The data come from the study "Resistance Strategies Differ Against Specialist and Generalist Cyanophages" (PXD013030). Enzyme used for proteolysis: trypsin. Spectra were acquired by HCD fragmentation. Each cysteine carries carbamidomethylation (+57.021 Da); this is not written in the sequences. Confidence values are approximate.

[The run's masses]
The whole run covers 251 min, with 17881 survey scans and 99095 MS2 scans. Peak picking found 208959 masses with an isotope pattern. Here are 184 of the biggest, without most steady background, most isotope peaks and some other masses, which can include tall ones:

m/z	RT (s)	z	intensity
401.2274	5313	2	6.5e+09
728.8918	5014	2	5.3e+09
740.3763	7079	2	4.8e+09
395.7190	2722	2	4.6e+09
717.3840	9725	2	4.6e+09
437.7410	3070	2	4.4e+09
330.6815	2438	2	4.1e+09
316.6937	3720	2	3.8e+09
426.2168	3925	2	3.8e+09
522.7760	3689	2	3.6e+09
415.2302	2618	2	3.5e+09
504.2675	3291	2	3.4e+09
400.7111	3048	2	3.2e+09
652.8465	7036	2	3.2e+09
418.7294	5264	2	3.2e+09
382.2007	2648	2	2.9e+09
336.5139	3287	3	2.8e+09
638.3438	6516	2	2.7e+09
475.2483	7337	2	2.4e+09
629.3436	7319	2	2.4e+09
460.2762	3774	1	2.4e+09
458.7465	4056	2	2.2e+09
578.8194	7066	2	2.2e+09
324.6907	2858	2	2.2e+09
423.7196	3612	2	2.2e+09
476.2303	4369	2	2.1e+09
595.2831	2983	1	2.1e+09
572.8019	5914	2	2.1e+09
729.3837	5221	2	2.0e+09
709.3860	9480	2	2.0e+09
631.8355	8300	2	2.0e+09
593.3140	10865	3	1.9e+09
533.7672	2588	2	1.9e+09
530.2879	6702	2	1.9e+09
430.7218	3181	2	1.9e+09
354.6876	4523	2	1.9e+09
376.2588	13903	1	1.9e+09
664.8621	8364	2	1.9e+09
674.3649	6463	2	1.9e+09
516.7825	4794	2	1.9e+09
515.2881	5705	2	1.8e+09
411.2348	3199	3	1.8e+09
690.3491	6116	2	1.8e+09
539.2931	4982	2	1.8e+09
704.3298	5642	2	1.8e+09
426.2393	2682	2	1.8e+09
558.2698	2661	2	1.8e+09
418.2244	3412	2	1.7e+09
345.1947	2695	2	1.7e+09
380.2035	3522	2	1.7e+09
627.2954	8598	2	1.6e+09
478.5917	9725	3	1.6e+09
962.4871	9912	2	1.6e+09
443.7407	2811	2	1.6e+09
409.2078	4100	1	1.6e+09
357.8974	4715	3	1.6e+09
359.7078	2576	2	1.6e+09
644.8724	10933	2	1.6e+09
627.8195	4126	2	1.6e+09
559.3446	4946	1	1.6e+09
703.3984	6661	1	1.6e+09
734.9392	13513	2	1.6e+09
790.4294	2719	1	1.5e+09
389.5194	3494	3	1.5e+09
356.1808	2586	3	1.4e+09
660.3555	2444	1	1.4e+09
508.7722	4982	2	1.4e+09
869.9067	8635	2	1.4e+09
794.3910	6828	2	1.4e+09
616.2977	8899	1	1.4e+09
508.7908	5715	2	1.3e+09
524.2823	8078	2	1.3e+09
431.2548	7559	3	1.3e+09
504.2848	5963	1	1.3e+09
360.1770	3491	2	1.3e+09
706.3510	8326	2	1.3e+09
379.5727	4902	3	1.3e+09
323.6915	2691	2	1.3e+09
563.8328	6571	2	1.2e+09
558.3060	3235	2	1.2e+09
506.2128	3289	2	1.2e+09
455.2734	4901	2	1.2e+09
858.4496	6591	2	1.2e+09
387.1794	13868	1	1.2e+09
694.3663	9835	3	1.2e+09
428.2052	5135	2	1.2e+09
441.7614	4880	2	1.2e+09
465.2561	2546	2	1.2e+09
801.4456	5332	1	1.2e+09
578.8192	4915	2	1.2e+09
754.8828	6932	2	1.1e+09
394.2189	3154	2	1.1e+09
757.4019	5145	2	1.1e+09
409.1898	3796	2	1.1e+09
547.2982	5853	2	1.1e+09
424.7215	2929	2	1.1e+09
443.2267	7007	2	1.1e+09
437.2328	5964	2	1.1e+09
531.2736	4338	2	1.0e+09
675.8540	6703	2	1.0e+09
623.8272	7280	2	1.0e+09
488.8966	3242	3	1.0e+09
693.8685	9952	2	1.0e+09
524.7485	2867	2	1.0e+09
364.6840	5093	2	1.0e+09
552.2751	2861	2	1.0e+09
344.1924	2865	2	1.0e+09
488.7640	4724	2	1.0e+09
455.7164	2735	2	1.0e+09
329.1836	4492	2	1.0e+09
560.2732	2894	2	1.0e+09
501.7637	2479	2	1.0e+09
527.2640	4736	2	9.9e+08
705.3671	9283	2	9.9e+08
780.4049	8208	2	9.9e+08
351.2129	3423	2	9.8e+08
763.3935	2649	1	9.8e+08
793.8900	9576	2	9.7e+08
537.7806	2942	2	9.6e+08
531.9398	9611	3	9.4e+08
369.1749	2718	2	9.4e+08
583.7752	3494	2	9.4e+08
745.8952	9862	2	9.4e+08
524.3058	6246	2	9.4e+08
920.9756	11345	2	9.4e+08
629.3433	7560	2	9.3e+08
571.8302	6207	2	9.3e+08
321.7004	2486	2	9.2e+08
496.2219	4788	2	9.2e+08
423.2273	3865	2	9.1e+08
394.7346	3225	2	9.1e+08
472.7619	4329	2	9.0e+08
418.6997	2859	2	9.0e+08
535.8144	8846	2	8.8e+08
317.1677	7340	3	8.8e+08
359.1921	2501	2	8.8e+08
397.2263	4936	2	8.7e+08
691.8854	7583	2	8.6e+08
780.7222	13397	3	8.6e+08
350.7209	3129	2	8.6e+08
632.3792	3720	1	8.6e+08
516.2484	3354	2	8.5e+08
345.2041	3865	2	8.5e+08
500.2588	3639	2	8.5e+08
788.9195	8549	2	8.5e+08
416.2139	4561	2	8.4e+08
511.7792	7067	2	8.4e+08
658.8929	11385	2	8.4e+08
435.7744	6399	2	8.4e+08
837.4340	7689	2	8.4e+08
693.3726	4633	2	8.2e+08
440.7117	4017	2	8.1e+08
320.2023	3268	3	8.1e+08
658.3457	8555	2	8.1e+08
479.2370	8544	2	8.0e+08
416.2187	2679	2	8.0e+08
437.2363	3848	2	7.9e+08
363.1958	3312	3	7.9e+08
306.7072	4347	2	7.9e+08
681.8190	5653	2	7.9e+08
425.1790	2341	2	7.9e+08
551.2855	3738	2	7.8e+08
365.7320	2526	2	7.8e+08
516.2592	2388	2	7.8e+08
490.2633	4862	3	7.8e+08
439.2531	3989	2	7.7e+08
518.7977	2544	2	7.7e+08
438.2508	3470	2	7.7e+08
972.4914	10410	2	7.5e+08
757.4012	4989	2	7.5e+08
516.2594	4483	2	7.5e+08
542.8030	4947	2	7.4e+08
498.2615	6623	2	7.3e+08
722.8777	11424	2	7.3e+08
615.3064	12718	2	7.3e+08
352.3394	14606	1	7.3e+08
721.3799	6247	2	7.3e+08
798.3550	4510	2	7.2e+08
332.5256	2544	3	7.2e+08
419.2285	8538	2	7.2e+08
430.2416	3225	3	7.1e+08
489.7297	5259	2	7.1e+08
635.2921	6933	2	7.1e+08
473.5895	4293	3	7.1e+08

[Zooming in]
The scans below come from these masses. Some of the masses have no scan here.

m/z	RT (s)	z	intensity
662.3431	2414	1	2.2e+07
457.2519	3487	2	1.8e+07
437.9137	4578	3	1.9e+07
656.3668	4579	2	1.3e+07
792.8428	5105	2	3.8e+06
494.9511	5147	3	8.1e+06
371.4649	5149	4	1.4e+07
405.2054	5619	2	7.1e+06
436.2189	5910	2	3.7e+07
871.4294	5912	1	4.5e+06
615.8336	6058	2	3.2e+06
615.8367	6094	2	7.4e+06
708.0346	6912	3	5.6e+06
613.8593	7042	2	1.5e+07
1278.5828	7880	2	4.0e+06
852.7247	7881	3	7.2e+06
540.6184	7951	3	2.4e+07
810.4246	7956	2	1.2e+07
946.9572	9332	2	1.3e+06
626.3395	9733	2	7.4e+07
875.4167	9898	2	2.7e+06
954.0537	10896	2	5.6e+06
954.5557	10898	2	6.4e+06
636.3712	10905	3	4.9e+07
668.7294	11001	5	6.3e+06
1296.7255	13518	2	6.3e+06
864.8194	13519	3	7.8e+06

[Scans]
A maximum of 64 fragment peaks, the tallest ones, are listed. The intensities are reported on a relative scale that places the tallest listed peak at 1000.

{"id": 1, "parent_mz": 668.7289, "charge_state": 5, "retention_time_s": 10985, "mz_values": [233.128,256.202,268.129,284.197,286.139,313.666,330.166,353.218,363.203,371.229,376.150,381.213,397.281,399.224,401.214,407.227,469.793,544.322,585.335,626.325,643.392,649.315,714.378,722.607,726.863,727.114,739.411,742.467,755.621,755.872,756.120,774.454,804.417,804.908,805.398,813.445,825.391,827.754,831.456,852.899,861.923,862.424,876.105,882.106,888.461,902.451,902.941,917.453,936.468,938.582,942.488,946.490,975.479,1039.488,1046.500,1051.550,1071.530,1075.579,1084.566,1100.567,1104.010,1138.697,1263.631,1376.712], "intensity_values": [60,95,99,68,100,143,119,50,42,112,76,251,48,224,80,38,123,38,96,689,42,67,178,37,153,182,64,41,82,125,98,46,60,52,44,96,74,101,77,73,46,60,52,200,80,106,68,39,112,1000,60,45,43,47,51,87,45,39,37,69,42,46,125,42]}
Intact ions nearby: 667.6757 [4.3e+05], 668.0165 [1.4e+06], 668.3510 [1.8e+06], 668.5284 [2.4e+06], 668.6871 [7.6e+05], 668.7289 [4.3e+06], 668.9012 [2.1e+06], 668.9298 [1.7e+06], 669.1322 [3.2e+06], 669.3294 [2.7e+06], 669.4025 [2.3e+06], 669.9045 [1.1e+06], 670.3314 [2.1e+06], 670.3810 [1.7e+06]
Peak assignments: y5+ (585.335), y6+ (714.378), y7+ (813.445), y7++ (407.227), y8+ (942.488), y9+ (1071.530), y11++ (649.315), y16++ (946.490), y18++ (1084.566)
Putative peptide: (+42.01)-TLDPYYETM(+15.99)YILRPDIPEEEVESHLTK
Match confidence: 0.90
Likely interfering peptide: TPSIPVVVAGALGR (2+), giving b3+ (286.139), b4+ (399.224), y6+ (544.322), y7+ (643.392), y10+ (938.582), y12+ (1138.697)

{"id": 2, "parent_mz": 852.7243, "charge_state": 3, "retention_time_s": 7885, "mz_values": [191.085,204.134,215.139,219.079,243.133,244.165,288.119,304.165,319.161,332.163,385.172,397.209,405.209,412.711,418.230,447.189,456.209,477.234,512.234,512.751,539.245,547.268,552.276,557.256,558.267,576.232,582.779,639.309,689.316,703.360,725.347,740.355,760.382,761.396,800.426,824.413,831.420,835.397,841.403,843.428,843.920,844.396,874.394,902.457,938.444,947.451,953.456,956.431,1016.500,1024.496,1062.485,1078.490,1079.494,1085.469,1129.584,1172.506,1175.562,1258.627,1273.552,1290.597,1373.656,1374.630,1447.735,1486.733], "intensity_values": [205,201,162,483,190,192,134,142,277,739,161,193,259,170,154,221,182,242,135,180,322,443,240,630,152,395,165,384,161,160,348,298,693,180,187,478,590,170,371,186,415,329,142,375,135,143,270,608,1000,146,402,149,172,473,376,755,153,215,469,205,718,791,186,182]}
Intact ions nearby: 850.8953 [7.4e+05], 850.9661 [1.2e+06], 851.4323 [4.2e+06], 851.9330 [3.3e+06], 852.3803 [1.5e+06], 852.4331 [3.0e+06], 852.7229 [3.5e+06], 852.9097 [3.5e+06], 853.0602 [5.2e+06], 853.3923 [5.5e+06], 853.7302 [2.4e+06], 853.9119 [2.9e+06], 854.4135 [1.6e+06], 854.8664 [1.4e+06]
Peak assignments: y2+ (304.165), y3+ (405.209), y4+ (552.276), y5+ (639.309), y6+ (740.355), y7+ (841.403), y8+ (956.431), y9+ (1085.469), y10+ (1172.506), y11+ (1273.552), b4+ (385.172), b5+ (456.209), b6+ (557.256), b8+ (725.347), b9+ (824.413), b10+ (953.456), b11+ (1024.496), b6-H2O+ (539.245), int ATD (288.119), int PAVE (397.209)
Putative peptide: PATDATPAVEASATTSEDTTSFTER
Match confidence: 0.99

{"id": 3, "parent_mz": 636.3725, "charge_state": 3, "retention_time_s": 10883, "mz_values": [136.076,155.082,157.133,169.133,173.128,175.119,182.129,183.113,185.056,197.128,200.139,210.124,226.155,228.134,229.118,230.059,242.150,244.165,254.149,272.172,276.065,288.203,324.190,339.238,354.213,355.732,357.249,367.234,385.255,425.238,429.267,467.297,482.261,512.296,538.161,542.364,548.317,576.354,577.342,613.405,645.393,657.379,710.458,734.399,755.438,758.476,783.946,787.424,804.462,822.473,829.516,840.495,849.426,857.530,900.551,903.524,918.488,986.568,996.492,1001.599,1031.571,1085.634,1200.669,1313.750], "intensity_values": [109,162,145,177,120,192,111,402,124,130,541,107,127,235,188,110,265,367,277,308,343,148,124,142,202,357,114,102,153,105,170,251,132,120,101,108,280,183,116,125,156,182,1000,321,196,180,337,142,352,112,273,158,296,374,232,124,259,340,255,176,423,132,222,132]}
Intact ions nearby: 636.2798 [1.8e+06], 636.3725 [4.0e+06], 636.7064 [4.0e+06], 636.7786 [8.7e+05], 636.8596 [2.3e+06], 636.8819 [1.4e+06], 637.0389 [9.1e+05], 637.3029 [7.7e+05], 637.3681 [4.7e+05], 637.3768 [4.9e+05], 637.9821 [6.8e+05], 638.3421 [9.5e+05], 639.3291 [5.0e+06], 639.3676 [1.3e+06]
Peak assignments: y2+ (244.165), y3+ (357.249), y5+ (542.364), y6+ (613.405), y7+ (710.458), y7++ (355.732), y8+ (857.530), y8++ (429.267), y9+ (986.568), y10+ (1085.634), y11+ (1200.669), y12+ (1313.750), y12++ (657.379), y14++ (755.438), y15++ (783.946), y16++ (840.495), b2+ (228.134), b8+ (822.473), y2-H2O+ (226.155), y3-H2O+ (339.238), b2-H2O+ (210.124), b3-NH3+ (324.190), b6-H2O+ (576.354), b6-NH3+ (577.342), b8-H2O+ (804.462), b9-H2O+ (903.524), a2+ (200.139), int GP (155.082), int PV-CO (169.133), int PV (197.128), int LD (229.118), int GPV (254.149), int PAGK (354.213), int VIGP (367.234), int PVLD (425.238), int PAGKL (467.297)
Putative peptide: QVIGPVLDVEFPAGKLPK
Match confidence: 0.99

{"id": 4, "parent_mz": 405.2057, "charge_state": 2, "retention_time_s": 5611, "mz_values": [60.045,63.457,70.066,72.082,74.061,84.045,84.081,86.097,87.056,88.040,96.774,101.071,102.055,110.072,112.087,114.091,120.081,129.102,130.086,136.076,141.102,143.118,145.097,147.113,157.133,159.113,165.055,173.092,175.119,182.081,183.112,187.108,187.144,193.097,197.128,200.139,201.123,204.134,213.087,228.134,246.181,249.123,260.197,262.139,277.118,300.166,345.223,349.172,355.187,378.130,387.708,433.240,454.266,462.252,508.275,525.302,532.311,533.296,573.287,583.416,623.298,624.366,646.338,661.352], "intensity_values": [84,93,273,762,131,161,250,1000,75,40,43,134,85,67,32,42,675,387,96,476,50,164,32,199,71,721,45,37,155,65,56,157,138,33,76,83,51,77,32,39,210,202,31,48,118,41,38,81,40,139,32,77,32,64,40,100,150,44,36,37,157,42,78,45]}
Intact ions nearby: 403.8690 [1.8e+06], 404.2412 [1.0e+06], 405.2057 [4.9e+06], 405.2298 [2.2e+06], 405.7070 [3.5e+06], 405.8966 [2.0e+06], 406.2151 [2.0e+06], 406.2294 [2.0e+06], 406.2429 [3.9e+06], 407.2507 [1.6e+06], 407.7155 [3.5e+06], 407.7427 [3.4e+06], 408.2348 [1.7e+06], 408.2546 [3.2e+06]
Peak assignments: y1+ (147.113), y2+ (246.181), y4+ (508.275), y5+ (623.298), b2+ (187.108), y1-H2O+ (129.102), y1-NH3+ (130.086), a1+ (60.045), a2+ (159.113), int DFD (378.130), V immonium (72.082), K-NH3 immonium (84.081), D immonium (88.040), F immonium (120.081)
Putative peptide: SVDFDVK
Match confidence: 0.95

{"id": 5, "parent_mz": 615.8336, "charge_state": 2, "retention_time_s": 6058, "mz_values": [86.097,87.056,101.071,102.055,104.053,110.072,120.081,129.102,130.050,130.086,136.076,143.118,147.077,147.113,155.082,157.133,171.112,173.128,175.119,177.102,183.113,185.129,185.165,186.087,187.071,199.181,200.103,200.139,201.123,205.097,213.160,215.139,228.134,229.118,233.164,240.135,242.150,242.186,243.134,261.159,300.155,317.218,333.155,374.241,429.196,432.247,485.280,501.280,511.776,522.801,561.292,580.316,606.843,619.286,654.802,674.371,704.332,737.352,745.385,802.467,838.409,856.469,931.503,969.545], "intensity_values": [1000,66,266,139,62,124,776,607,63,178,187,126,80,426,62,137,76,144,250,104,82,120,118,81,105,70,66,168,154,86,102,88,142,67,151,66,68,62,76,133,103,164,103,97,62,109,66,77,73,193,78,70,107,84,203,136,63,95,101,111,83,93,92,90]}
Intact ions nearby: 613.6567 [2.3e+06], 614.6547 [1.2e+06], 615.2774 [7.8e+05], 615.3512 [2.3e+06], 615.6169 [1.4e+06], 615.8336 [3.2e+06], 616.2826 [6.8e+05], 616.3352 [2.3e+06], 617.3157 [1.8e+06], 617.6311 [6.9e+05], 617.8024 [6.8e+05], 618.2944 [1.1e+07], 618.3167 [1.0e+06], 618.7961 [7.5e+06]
Peak assignments: y1+ (147.113), y3+ (317.218), y4+ (432.247), y5+ (561.292), y6+ (674.371), y7+ (802.467), y8+ (931.503), y9++ (522.801), y10++ (580.316), b2+ (187.071), b3+ (300.155), b4+ (429.196), y1-H2O+ (129.102), y1-NH3+ (130.086), y2-H2O+ (242.186), L/I immonium (86.097), E immonium (102.055)
Putative peptide: ADLEKLEN(+0.98)GIK
Match confidence: 0.99

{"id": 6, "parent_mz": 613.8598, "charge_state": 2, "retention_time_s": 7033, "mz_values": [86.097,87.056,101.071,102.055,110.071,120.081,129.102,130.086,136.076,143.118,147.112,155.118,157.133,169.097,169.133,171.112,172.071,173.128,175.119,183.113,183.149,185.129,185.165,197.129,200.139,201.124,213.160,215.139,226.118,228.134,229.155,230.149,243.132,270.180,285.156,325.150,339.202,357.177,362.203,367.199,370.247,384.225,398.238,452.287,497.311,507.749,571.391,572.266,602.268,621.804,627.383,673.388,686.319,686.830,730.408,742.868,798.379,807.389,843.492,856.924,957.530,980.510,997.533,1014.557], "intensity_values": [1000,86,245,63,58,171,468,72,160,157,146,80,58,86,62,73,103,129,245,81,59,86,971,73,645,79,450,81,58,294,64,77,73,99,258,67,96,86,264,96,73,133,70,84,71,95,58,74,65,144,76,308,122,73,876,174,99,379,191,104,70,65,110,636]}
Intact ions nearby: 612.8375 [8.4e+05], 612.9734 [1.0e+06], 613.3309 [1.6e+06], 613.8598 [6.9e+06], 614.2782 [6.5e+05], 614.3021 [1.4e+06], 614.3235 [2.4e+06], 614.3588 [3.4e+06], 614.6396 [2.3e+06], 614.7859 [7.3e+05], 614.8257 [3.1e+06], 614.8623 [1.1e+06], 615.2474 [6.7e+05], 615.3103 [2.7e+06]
Peak assignments: y1+ (147.112), y3+ (362.203), y6+ (673.388), y7+ (730.408), y8+ (843.492), y9+ (957.530), y10+ (1014.557), b2+ (213.160), b3+ (270.180), b4+ (384.225), b5+ (497.311), y1-H2O+ (129.102), y1-NH3+ (130.086), y10-NH3+ (997.533), b4-NH3+ (367.199), a2+ (185.165), int LG-CO (143.118), int LG (171.112), int GN (172.071), int IS-CO (173.128), int IS-H2O (183.113), int TI-H2O (197.129), int NL-CO (200.139), int IS (201.124), int TI (215.139), int NL (228.134), int LGN (285.156), int LGNL (398.238), L/I immonium (86.097), N immonium (87.056), Q immonium (101.071)
Putative peptide: VLGNLGPTISQK
Match confidence: 0.99

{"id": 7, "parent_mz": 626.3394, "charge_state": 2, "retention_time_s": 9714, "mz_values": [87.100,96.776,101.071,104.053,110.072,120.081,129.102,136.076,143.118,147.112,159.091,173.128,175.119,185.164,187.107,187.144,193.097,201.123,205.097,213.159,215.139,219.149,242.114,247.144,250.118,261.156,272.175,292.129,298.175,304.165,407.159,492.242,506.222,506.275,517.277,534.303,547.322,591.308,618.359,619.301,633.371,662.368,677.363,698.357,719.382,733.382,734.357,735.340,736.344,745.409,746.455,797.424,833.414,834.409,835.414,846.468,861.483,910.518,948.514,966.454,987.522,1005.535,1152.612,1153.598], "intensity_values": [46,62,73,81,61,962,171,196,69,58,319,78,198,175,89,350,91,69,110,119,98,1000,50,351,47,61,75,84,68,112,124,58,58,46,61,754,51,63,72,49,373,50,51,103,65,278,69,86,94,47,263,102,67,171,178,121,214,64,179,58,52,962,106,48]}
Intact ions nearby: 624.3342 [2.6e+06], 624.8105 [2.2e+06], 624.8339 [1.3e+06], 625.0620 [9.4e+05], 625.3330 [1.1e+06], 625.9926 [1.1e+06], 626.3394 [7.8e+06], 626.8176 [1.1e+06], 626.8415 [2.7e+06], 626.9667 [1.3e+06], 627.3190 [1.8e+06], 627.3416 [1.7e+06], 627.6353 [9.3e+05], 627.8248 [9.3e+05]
Peak assignments: y1+ (175.119), y4+ (534.303), y5+ (633.371), y6+ (746.455), y7+ (861.483), y8+ (948.514), y9+ (1005.535), y10+ (1152.612), b2+ (247.144), b3+ (304.165), b5+ (506.222), b6+ (619.301), y4-NH3+ (517.277), y9-H2O+ (987.522), b8-H2O+ (797.424), a2+ (219.149), int IV-CO (185.164), int FG (205.097), int IV (213.159), int FGS (292.129), F immonium (120.081), Y immonium (136.076)
Putative peptide: VFGSDIVPYVR
Match confidence: 0.99

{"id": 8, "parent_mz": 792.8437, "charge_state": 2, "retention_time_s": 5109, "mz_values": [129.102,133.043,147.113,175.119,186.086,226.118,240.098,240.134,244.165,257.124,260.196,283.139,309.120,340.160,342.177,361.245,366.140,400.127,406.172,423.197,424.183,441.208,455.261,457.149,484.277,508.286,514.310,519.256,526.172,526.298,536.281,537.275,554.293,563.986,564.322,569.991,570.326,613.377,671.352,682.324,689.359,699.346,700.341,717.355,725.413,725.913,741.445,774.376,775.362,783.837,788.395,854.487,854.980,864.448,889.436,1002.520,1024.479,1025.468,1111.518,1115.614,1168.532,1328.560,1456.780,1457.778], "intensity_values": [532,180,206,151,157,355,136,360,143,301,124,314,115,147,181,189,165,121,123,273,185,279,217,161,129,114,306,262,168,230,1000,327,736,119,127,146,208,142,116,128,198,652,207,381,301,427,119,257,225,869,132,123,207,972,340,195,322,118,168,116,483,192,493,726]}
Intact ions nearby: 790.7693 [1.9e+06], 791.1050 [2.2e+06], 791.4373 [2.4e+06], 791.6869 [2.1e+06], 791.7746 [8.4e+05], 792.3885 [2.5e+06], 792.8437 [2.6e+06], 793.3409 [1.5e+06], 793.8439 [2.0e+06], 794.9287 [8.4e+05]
Peak assignments: y1+ (147.113), y2+ (260.196), y3+ (361.245), y8+ (864.448), y9+ (1024.479), y10+ (1111.518), y11+ (1168.532), y12+ (1328.560), b2+ (186.086), b3+ (257.124), y1-H2O+ (129.102), b3-NH3+ (240.098), b4-NH3+ (400.127), b5-NH3+ (457.149), precursor-H2O++ (783.837), C(cam) immonium (133.043)
Putative peptide: QGACGSCPSSTMTLK
Match confidence: 0.99

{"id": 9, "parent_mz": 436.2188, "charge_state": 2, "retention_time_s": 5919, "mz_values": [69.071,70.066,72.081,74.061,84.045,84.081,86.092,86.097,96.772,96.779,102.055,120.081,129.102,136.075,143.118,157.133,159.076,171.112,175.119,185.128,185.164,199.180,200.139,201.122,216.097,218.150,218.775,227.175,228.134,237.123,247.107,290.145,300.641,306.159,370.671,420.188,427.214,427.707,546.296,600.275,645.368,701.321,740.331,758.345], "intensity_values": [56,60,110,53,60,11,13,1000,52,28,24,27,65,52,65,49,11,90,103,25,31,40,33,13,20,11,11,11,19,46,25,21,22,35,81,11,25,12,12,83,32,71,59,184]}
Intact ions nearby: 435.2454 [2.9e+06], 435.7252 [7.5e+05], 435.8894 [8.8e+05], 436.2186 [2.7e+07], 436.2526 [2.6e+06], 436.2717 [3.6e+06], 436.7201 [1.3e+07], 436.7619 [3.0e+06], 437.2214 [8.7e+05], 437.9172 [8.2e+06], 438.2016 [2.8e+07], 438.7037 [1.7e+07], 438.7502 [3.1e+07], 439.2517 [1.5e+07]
Peak assignments: y1+ (175.119), y2+ (290.145), y4+ (600.275), y4++ (300.641), y5+ (701.321), y6+ (758.345), b2+ (171.112), y3-NH3+ (420.188), y6-H2O+ (740.331), y6-H2O++ (370.671), a2+ (143.118), precursor-H2O++ (427.214), precursor-NH3++ (427.707), int GT (159.076), T immonium (74.061), L/I immonium (86.097), F immonium (120.081), Y immonium (136.075)
Putative peptide: IGTYFDR
Match confidence: 0.95

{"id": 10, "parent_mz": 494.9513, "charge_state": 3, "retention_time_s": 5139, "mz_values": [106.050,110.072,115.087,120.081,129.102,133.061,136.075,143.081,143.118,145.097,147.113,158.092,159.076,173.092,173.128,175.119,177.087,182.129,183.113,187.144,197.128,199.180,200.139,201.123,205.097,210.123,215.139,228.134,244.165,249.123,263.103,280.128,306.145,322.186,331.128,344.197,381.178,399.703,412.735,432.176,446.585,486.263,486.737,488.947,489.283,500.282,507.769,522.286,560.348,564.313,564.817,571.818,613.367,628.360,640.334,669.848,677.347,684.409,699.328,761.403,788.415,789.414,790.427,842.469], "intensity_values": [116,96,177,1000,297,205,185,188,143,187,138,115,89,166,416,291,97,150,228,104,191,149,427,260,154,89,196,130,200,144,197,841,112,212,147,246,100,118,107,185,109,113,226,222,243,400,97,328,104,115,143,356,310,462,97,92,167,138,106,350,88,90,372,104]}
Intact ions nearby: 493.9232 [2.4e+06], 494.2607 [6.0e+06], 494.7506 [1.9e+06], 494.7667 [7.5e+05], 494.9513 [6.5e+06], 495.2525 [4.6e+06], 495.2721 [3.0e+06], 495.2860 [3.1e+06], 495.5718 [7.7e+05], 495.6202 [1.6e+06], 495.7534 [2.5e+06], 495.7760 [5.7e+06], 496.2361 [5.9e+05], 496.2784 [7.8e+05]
Peak assignments: y1+ (147.113), y5+ (560.348), y9++ (522.286), y10++ (571.818), y11++ (628.360), b2+ (228.134), y1-H2O+ (129.102), b2-H2O+ (210.123), a2+ (200.139), precursor-H2O+++ (488.947), precursor-H2O+++ M+1 (489.283)
Putative peptide: QVLVDRPDLSGRK
Match confidence: 0.90

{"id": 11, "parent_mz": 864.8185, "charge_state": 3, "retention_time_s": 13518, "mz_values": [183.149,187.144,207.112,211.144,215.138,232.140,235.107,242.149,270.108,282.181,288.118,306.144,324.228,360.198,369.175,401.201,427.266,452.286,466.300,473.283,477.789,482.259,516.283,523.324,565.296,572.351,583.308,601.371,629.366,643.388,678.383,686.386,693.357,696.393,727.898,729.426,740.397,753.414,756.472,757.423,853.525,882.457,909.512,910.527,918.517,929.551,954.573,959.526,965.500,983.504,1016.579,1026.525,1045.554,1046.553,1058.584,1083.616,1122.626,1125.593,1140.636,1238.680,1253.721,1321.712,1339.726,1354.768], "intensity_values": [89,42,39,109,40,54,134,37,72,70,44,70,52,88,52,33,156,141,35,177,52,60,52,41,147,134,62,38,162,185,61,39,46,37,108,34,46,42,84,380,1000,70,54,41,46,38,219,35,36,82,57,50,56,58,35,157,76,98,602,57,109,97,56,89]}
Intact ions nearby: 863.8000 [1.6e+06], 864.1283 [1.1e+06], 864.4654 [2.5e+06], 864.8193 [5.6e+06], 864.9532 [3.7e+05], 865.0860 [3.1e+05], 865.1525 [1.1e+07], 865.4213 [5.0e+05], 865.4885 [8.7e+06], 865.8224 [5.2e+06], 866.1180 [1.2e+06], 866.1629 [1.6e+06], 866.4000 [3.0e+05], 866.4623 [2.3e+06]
Peak assignments: y2+ (232.140), y3+ (360.198), y4+ (473.283), y5+ (572.351), y6+ (643.388), y7+ (756.472), y8+ (853.525), y8++ (427.266), y9+ (954.573), y9++ (477.789), y10+ (1083.616), y11+ (1140.636), y12+ (1253.721), y13+ (1354.768), y18++ (918.517), b2+ (235.107), b3+ (306.144), b5+ (516.283), b6+ (629.366), b7+ (757.423), b10+ (1026.525), b11+ (1125.593), b12+ (1238.680), b13+ (1339.726), y11-H2O+ (1122.626), y18-H2O++ (909.512), b7-NH3+ (740.397), b13-H2O+ (1321.712), a2+ (207.112), a6+ (601.371), a7+ (729.426), int PL-CO (183.149), int LT-CO (187.144), int PL (211.144), int LT (215.138), int LQ (242.149), int PGD (270.108), int APL (282.181), int GET (288.118), int PLL (324.228), int PGDV (369.175), int TIGE (401.201), int PLLQ (452.286), int PGDVL (482.259), int PGDVLT (583.308)
Putative peptide: YAAPLLQPGDVLTIGETPLAVIQGR
Match confidence: 0.99

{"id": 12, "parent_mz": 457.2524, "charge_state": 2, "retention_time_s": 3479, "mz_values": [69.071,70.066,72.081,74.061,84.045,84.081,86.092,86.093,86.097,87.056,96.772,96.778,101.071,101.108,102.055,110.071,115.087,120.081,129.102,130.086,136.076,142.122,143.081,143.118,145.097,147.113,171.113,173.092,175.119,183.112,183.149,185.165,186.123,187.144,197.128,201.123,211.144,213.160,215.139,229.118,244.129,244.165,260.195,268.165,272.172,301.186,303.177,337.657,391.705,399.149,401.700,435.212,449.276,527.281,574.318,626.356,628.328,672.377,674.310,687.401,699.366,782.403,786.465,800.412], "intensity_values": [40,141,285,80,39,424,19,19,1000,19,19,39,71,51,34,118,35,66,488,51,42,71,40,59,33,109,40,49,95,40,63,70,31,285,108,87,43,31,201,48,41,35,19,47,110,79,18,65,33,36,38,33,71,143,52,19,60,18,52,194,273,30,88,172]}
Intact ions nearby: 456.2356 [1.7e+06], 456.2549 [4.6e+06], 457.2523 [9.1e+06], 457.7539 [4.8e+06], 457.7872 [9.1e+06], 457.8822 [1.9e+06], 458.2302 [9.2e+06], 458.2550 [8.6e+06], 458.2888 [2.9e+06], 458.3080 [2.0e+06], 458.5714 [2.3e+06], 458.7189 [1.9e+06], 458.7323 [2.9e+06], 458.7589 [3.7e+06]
Peak assignments: y1+ (147.113), y2+ (244.165), y3+ (301.186), y5+ (527.281), y6+ (628.328), y7+ (699.366), y8+ (800.412), b2+ (215.139), y1-H2O+ (129.102), y1-NH3+ (130.086), y8-H2O+ (782.403), y8-H2O++ (391.705), b2-H2O+ (197.128), b3-H2O+ (268.165), a2+ (187.144), int TA-CO (145.097), int TA (173.092), P immonium (70.066), T immonium (74.061), E-H2O immonium (84.045), K-NH3 immonium (84.081), L/I immonium (86.097), K immonium (101.108), E immonium (102.055)
Putative peptide: ITATPEGPK
Match confidence: 0.99

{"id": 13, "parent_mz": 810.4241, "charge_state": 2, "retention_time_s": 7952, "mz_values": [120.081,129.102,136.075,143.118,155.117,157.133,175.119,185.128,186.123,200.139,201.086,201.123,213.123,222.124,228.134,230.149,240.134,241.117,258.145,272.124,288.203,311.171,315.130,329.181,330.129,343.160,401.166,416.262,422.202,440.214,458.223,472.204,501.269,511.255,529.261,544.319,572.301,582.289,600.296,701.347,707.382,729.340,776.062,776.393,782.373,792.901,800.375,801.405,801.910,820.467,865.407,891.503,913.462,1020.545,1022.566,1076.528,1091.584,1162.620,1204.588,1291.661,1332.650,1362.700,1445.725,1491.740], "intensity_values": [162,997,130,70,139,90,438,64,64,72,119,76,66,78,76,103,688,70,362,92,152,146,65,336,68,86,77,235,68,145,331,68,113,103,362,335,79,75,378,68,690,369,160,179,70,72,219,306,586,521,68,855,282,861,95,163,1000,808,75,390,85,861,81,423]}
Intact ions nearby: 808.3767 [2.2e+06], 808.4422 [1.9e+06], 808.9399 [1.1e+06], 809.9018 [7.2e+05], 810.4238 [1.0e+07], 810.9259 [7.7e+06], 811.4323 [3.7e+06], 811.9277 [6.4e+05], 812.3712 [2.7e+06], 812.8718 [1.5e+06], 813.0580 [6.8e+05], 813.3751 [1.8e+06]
Peak assignments: y1+ (175.119), y2+ (288.203), y3+ (416.262), y4+ (544.319), y5+ (707.382), y6+ (820.467), y7+ (891.503), y8+ (1020.545), y9+ (1091.584), y10+ (1162.620), y11+ (1291.661), y12+ (1362.700), y13+ (1491.740), b2+ (258.145), b3+ (329.181), b4+ (458.223), b5+ (529.261), b6+ (600.296), b7+ (729.340), b8+ (800.375), b9+ (913.462), b10+ (1076.528), b11+ (1204.588), b12+ (1332.650), b13+ (1445.725), b2-H2O+ (240.134), b2-NH3+ (241.117), b3-H2O+ (311.171), b4-H2O+ (440.214), b5-H2O+ (511.255), b6-H2O+ (582.289), b8-H2O+ (782.373), a2+ (230.149), a5+ (501.269), a6+ (572.301), a7+ (701.347), precursor-NH3++ (801.910), int AL-CO (157.133), int AL (185.128), int EA (201.086), int AEA (272.124), int EAE (330.129), int AEAA (343.160), int EAEA (401.166), Y immonium (136.075)
Putative peptide: KEAEAAEALYQQIR
Match confidence: 0.99

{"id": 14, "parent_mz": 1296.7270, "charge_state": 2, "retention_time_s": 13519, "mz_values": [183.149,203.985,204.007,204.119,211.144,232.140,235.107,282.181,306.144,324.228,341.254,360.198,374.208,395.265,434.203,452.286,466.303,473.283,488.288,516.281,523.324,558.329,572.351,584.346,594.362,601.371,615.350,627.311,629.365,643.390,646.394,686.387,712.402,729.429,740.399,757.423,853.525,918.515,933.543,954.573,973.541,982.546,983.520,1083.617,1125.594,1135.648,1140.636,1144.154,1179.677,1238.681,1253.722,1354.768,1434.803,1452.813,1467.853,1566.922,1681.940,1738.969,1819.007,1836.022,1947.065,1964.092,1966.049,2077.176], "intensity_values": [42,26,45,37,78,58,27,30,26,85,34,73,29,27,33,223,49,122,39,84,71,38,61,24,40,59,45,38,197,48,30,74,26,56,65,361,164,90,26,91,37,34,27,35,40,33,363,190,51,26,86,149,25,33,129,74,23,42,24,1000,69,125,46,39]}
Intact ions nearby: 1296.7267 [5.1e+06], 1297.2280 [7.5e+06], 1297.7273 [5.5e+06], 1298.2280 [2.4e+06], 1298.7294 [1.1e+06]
The same neutral mass as scan 11, at another charge and at about the same time. Recurring here: that scan's y6+, y8+, y9+, y10+, y11+, y12+, y13+ and y18++.
Peak assignments: y2+ (232.140), y3+ (360.198), y4+ (473.283), y5+ (572.351), y6+ (643.390), y8+ (853.525), y9+ (954.573), y10+ (1083.617), y11+ (1140.636), y12+ (1253.722), y13+ (1354.768), y14+ (1467.853), y15+ (1566.922), y16+ (1681.940), y17+ (1738.969), y18+ (1836.022), y18++ (918.515), y19+ (1964.092), y19++ (982.546), y20+ (2077.176), y22++ (1144.154), y23++ (1179.677), b2+ (235.107), b3+ (306.144), b5+ (516.281), b6+ (629.365), b7+ (757.423), b11+ (1125.594), b12+ (1238.681), b14+ (1452.813), y18-NH3+ (1819.007), y19-NH3+ (1947.065), y19-H2O++ (973.541), y22-NH3++ (1135.648), b7-NH3+ (740.399), b14-H2O+ (1434.803), a5+ (488.288), a6+ (601.371), a7+ (729.429), int PL-CO (183.149), int PL (211.144), int APL (282.181), int PLL (324.228), int APLL (395.265), int PLLQ (452.286)
Putative peptide: YAAPLLQPGDVLTIGETPLAVIQGR
Match confidence: 0.99

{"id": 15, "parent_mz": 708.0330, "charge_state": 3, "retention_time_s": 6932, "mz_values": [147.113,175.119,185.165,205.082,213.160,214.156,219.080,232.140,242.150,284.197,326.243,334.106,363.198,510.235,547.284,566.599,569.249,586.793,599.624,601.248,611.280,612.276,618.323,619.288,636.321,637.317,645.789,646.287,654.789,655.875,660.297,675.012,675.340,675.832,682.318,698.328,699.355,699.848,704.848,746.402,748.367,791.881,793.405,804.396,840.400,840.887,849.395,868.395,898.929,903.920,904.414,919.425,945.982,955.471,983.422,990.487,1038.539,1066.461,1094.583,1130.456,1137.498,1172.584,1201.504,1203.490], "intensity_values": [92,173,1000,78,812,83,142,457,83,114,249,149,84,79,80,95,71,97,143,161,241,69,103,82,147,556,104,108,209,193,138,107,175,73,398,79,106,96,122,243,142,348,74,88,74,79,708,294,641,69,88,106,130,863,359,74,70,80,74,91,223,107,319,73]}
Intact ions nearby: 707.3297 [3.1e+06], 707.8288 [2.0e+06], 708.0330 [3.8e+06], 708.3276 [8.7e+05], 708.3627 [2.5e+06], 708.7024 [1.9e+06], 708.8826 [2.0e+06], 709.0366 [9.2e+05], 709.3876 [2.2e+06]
Peak assignments: y1+ (175.119), y2+ (232.140), y6+ (618.323), y12++ (636.321), y13++ (704.848), y14++ (748.367), y15++ (791.881), y16++ (849.395), y17++ (898.929), y17+++ (599.624), y18++ (955.471), y18+++ (637.317), y19+++ (675.012), b2+ (213.160), b3+ (326.243), b18++ (945.982), y16-NH3++ (840.887), a2+ (185.165)
Putative peptide: VILVDSSHGEVDRPSLADGR
Match confidence: 0.99

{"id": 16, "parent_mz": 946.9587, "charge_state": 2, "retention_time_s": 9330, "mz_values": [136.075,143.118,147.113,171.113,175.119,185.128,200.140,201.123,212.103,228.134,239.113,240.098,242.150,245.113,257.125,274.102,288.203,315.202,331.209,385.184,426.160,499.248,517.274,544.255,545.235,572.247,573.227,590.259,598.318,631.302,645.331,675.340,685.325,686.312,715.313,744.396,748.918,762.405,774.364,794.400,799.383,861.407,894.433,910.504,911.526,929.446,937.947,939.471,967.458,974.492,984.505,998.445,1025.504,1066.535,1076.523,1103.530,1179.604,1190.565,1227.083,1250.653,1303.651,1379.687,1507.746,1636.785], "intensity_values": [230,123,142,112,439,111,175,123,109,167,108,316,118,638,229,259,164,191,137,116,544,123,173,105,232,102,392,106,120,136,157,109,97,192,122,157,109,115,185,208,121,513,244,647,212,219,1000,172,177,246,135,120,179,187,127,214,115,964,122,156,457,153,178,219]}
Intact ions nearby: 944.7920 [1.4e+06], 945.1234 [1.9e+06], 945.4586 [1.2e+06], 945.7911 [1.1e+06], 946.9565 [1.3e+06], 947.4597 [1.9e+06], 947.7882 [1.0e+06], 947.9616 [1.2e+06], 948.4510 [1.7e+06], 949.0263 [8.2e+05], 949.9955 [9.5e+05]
Peak assignments: y1+ (175.119), y3+ (331.209), y5+ (517.274), y6+ (645.331), y8+ (861.407), y9+ (974.492), y10+ (1103.530), y11+ (1190.565), y12+ (1303.651), y14+ (1507.746), y15+ (1636.785), b2+ (257.125), b5+ (590.259), b2-H2O+ (239.113), b2-NH3+ (240.098), b4-NH3+ (426.160), b5-H2O+ (572.247), b5-NH3+ (573.227), b6-H2O+ (685.325), b6-NH3+ (686.312), precursor-H2O++ (937.947), int IS (201.123)
Putative peptide: QQEGFISEISEQGEGVR
Match confidence: 0.90

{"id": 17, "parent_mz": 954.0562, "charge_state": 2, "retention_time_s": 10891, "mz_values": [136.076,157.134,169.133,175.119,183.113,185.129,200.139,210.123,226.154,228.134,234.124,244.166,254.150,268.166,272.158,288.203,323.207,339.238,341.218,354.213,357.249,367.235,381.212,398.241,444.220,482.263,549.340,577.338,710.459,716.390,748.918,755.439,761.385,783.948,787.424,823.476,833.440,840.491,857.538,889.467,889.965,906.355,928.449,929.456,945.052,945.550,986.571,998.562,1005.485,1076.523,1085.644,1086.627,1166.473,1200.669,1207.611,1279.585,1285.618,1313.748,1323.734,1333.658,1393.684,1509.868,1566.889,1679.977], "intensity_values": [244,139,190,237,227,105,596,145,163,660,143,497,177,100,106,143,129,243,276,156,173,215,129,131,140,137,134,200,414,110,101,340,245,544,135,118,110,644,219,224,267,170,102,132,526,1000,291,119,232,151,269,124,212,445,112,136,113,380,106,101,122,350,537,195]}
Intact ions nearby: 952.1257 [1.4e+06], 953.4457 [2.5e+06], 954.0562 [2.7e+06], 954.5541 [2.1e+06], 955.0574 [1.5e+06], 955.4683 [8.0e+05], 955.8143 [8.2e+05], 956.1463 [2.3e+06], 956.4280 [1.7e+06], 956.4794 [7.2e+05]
Same neutral mass as scan 3, at another charge and at about the same time. Recurring here: that scan's y7+, y9+, y10+, y11+, y12+, y14++, y15++ and y16++.
Peak assignments: y2+ (244.166), y3+ (357.249), y7+ (710.459), y9+ (986.571), y10+ (1085.644), y11+ (1200.669), y12+ (1313.748), y14+ (1509.868), y14++ (755.439), y15+ (1566.889), y15++ (783.948), y16+ (1679.977), y16++ (840.491), b2+ (228.134), b3+ (341.218), b4+ (398.241), y2-H2O+ (226.154), y3-H2O+ (339.238), b2-H2O+ (210.123), b3-H2O+ (323.207), b4-NH3+ (381.212), b6-NH3+ (577.338), b16-H2O++ (823.476), a2+ (200.139), precursor-H2O++ (945.052), precursor-NH3++ (945.550), int GPV (254.150), int IGP (268.166), int PAGK (354.213), int VIGP (367.235)
Putative peptide: QVIGPVLDVEFPAGKLPK
Match confidence: 0.99

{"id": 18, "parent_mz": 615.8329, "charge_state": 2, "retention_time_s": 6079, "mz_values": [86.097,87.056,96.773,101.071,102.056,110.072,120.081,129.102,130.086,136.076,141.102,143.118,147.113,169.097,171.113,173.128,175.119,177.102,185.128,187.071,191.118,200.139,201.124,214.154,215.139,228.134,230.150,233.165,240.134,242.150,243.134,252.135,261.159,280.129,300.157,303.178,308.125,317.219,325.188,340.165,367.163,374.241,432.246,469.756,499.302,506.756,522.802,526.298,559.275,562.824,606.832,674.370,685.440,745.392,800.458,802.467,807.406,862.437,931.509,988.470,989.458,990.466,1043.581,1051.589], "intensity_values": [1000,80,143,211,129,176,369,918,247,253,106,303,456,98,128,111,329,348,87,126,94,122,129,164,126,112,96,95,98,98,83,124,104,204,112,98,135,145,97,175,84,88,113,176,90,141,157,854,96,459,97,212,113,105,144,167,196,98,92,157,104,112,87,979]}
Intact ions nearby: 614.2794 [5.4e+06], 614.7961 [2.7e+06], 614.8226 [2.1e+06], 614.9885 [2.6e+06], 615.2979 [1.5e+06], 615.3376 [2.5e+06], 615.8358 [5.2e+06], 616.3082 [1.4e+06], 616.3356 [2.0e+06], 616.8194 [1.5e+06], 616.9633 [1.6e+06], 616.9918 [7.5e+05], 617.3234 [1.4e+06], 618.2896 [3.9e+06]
The same precursor as scan 5 and at about the same time. The peaks in common include scan 5's b3+, y1+, y3+, y4+, y6+, y7+, y8+ and y9++.
Peak assignments: y1+ (147.113), y3+ (317.219), y4+ (432.246), y6+ (674.370), y7+ (802.467), y8+ (931.509), y9++ (522.802), b2+ (187.071), b3+ (300.157), y1-H2O+ (129.102), y1-NH3+ (130.086), precursor-H2O++ (606.832), L/I immonium (86.097), E immonium (102.056)
Putative peptide: ADLEKLEN(+0.98)GIK
Match confidence: 0.99

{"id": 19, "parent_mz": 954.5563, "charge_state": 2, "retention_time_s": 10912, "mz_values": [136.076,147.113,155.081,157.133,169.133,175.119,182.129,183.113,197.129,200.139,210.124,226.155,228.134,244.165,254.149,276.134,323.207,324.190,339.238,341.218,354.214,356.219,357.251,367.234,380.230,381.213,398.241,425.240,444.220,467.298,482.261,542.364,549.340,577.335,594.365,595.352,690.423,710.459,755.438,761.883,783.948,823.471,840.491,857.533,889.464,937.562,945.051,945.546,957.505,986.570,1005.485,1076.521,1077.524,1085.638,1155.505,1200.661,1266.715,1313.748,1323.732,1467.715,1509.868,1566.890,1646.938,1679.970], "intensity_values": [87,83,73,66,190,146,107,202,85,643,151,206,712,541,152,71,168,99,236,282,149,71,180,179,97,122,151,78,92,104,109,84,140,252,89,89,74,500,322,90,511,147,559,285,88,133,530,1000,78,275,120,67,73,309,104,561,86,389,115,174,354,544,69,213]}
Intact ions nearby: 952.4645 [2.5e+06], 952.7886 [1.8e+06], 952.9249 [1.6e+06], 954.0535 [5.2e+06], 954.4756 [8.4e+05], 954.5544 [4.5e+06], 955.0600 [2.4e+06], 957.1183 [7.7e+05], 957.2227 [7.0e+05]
Peak assignments: y1+ (147.113), y2+ (244.165), y3+ (357.251), y5+ (542.364), y7+ (710.459), y8+ (857.533), y9+ (986.570), y10+ (1085.638), y11+ (1200.661), y12+ (1313.748), y14+ (1509.868), y14++ (755.438), y15+ (1566.890), y15++ (783.948), y16+ (1679.970), y16++ (840.491), b2+ (228.134), b3+ (341.218), b4+ (398.241), b6+ (594.365), y2-H2O+ (226.155), y3-H2O+ (339.238), b2-H2O+ (210.124), b3-H2O+ (323.207), b3-NH3+ (324.190), b4-H2O+ (380.230), b4-NH3+ (381.213), b6-NH3+ (577.335), b7-NH3+ (690.423), b16-H2O++ (823.471), a2+ (200.139), precursor-H2O++ (945.051), precursor-NH3++ (945.546), int GP (155.081), int PV-CO (169.133), int PV (197.129), int GPV (254.149), int PAGK (354.214), int VIGP (367.234), int PVLD (425.240), int PAGKL (467.298)
Putative peptide: QVIGPVLDVEFPAGKLPK via the M+1 peak
Match confidence: 0.99

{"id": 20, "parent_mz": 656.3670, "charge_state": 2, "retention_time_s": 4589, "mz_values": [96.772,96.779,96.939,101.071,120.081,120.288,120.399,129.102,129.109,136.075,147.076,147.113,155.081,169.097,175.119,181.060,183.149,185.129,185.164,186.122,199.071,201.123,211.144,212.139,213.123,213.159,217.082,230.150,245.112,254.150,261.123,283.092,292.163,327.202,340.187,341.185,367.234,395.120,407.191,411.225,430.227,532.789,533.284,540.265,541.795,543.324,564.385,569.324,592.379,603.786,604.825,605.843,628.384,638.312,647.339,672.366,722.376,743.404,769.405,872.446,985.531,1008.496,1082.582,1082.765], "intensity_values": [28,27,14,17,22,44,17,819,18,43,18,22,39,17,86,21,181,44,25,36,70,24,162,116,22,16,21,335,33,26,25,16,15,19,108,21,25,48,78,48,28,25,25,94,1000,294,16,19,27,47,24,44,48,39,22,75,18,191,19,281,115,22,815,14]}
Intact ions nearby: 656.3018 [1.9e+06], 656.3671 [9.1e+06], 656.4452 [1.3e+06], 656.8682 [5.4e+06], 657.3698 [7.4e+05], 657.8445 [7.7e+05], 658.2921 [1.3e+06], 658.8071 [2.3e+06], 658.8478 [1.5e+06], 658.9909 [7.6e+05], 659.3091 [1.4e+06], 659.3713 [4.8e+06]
Peak assignments: y1+ (175.119), y5+ (543.324), y6+ (672.366), y7+ (743.404), y8+ (872.446), y9+ (985.531), y10+ (1082.582), y10++ (541.795), y11++ (605.843), b2+ (230.150), b3+ (327.202), b5+ (569.324), b7+ (769.405), y10-H2O++ (532.789), y10-NH3++ (533.284), b2-H2O+ (212.139), b2-NH3+ (213.123), int PG (155.081), int PL-CO (183.149), int PL (211.144), int PLE (340.187), int PLEA (411.225), int PLEAE (540.265)
Putative peptide: TKPLEAEPGTIR
Match confidence: 0.99

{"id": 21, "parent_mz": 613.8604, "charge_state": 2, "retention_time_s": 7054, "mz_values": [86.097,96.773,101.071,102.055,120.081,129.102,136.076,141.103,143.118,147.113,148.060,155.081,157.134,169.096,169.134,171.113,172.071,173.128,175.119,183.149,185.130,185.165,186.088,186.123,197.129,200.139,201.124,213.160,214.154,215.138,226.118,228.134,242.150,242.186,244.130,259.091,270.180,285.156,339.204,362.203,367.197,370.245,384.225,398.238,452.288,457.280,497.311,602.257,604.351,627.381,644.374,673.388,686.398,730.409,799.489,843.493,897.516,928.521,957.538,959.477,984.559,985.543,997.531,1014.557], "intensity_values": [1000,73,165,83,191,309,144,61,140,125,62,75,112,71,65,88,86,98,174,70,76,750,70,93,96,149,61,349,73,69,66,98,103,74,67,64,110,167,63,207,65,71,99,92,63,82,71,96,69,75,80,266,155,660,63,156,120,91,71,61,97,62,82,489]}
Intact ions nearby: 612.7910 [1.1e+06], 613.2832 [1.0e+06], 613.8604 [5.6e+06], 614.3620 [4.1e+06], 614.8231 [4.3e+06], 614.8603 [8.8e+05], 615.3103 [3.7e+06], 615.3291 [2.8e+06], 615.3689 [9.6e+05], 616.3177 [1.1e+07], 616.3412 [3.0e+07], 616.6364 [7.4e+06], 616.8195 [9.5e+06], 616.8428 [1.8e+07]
Same precursor as scan 6 and at about the same time. The peaks in common include that scan's b5+, y1+, y3+, y6+, y7+, y8+, y9+ and y10+.
Peak assignments: y1+ (147.113), y3+ (362.203), y6+ (673.388), y7+ (730.409), y8+ (843.493), y9+ (957.538), y10+ (1014.557), b2+ (213.160), b3+ (270.180), b4+ (384.225), b5+ (497.311), y1-H2O+ (129.102), y4-H2O+ (457.280), y10-NH3+ (997.531), b4-NH3+ (367.197), a2+ (185.165), a3+ (242.186), int LG-CO (143.118), int GP (155.081), int LG (171.113), int GN (172.071), int IS-CO (173.128), int TI-H2O (197.129), int NL-CO (200.139), int IS (201.124), int TI (215.138), int NL (228.134), int LGN (285.156), int LGNL (398.238), L/I immonium (86.097), Q immonium (101.071)
Putative peptide: VLGNLGPTISQK
Match confidence: 0.99

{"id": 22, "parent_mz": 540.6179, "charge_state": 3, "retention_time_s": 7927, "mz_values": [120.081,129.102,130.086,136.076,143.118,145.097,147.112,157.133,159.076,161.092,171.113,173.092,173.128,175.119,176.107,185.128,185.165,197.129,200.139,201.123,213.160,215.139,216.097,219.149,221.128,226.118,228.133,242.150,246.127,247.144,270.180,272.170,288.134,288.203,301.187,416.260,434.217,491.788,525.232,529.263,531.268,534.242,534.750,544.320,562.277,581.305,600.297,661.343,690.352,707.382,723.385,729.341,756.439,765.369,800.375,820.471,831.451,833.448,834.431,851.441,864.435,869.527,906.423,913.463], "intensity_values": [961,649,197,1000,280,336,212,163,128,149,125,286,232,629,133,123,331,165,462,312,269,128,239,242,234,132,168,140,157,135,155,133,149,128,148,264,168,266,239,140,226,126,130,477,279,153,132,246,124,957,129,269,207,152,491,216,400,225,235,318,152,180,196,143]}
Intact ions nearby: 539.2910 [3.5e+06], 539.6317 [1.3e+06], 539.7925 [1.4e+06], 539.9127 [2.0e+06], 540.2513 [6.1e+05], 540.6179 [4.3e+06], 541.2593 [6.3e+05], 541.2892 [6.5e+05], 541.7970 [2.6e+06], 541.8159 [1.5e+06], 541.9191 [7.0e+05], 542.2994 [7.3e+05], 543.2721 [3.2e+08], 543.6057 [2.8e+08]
Same neutral mass as scan 13, in a different charge state and at about the same time. Recurring here: that scan's b8+, b9+, y1+, y2+, y3+, y4+, y5+ and y6+.
Peak assignments: y1+ (175.119), y2+ (288.203), y3+ (416.260), y4+ (544.320), y5+ (707.382), y6+ (820.471), b5+ (529.263), b6+ (600.297), b7+ (729.341), b8+ (800.375), b9+ (913.463), y5-NH3+ (690.352), a3+ (301.187), Y immonium (136.076)
Putative peptide: KEAEAAEALYQQIR
Match confidence: 0.99

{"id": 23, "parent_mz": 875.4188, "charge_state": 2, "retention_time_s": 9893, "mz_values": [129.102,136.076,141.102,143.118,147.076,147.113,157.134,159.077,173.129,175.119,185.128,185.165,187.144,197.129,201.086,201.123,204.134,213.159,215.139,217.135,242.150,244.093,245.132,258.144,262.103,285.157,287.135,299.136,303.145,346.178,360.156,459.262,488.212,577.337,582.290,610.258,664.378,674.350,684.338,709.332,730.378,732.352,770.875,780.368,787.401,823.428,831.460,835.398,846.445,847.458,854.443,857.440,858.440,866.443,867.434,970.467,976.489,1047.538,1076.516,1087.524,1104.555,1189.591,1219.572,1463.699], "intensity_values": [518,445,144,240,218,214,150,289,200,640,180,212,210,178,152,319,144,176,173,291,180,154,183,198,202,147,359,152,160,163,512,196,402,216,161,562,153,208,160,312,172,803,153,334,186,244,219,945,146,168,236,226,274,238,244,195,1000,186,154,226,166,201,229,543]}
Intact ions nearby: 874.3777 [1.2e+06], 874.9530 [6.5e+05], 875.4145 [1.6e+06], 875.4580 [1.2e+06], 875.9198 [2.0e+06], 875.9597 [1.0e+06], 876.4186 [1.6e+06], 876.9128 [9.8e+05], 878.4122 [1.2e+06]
Peak assignments: y2+ (303.145), y5+ (610.258), y6+ (709.332), y7+ (780.368), y9+ (976.489), y10+ (1104.555), y11+ (1219.572), y13+ (1463.699), y13++ (732.352), b2+ (159.077), b3+ (287.135), b9+ (970.467), y10-NH3+ (1087.524), int PFD (360.156), int QPFD (488.212), int PFDQPV (684.338), Y immonium (136.076)
Putative peptide: TGQPFDQPVAVGYSHF
Match confidence: 0.99

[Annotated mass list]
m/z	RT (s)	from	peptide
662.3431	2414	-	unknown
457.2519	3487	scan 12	ITATPEGPK
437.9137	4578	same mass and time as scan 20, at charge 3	TKPLEAEPGTIR
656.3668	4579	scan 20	TKPLEAEPGTIR
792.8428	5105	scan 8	QGACGSCPSSTMTLK
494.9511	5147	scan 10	QVLVDRPDLSGRK
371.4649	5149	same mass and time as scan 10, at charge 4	QVLVDRPDLSGRK
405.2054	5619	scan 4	SVDFDVK
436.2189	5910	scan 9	IGTYFDR
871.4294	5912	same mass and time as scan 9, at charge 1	IGTYFDR
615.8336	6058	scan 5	ADLEKLEN(+0.98)GIK
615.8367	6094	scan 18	ADLEKLEN(+0.98)GIK
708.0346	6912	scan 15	VILVDSSHGEVDRPSLADGR
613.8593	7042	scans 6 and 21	VLGNLGPTISQK
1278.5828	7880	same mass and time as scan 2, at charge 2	PATDATPAVEASATTSEDTTSFTER
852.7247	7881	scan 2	PATDATPAVEASATTSEDTTSFTER
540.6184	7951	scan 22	KEAEAAEALYQQIR
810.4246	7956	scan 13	KEAEAAEALYQQIR
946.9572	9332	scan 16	QQEGFISEISEQGEGVR
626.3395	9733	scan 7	VFGSDIVPYVR
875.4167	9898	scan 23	TGQPFDQPVAVGYSHF
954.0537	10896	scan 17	QVIGPVLDVEFPAGKLPK
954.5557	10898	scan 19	QVIGPVLDVEFPAGKLPK via the M+1 peak
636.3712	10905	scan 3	QVIGPVLDVEFPAGKLPK
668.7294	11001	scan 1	(+42.01)-TLDPYYETM(+15.99)YILRPDIPEEEVESHLTK
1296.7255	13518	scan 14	YAAPLLQPGDVLTIGETPLAVIQGR
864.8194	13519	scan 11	YAAPLLQPGDVLTIGETPLAVIQGR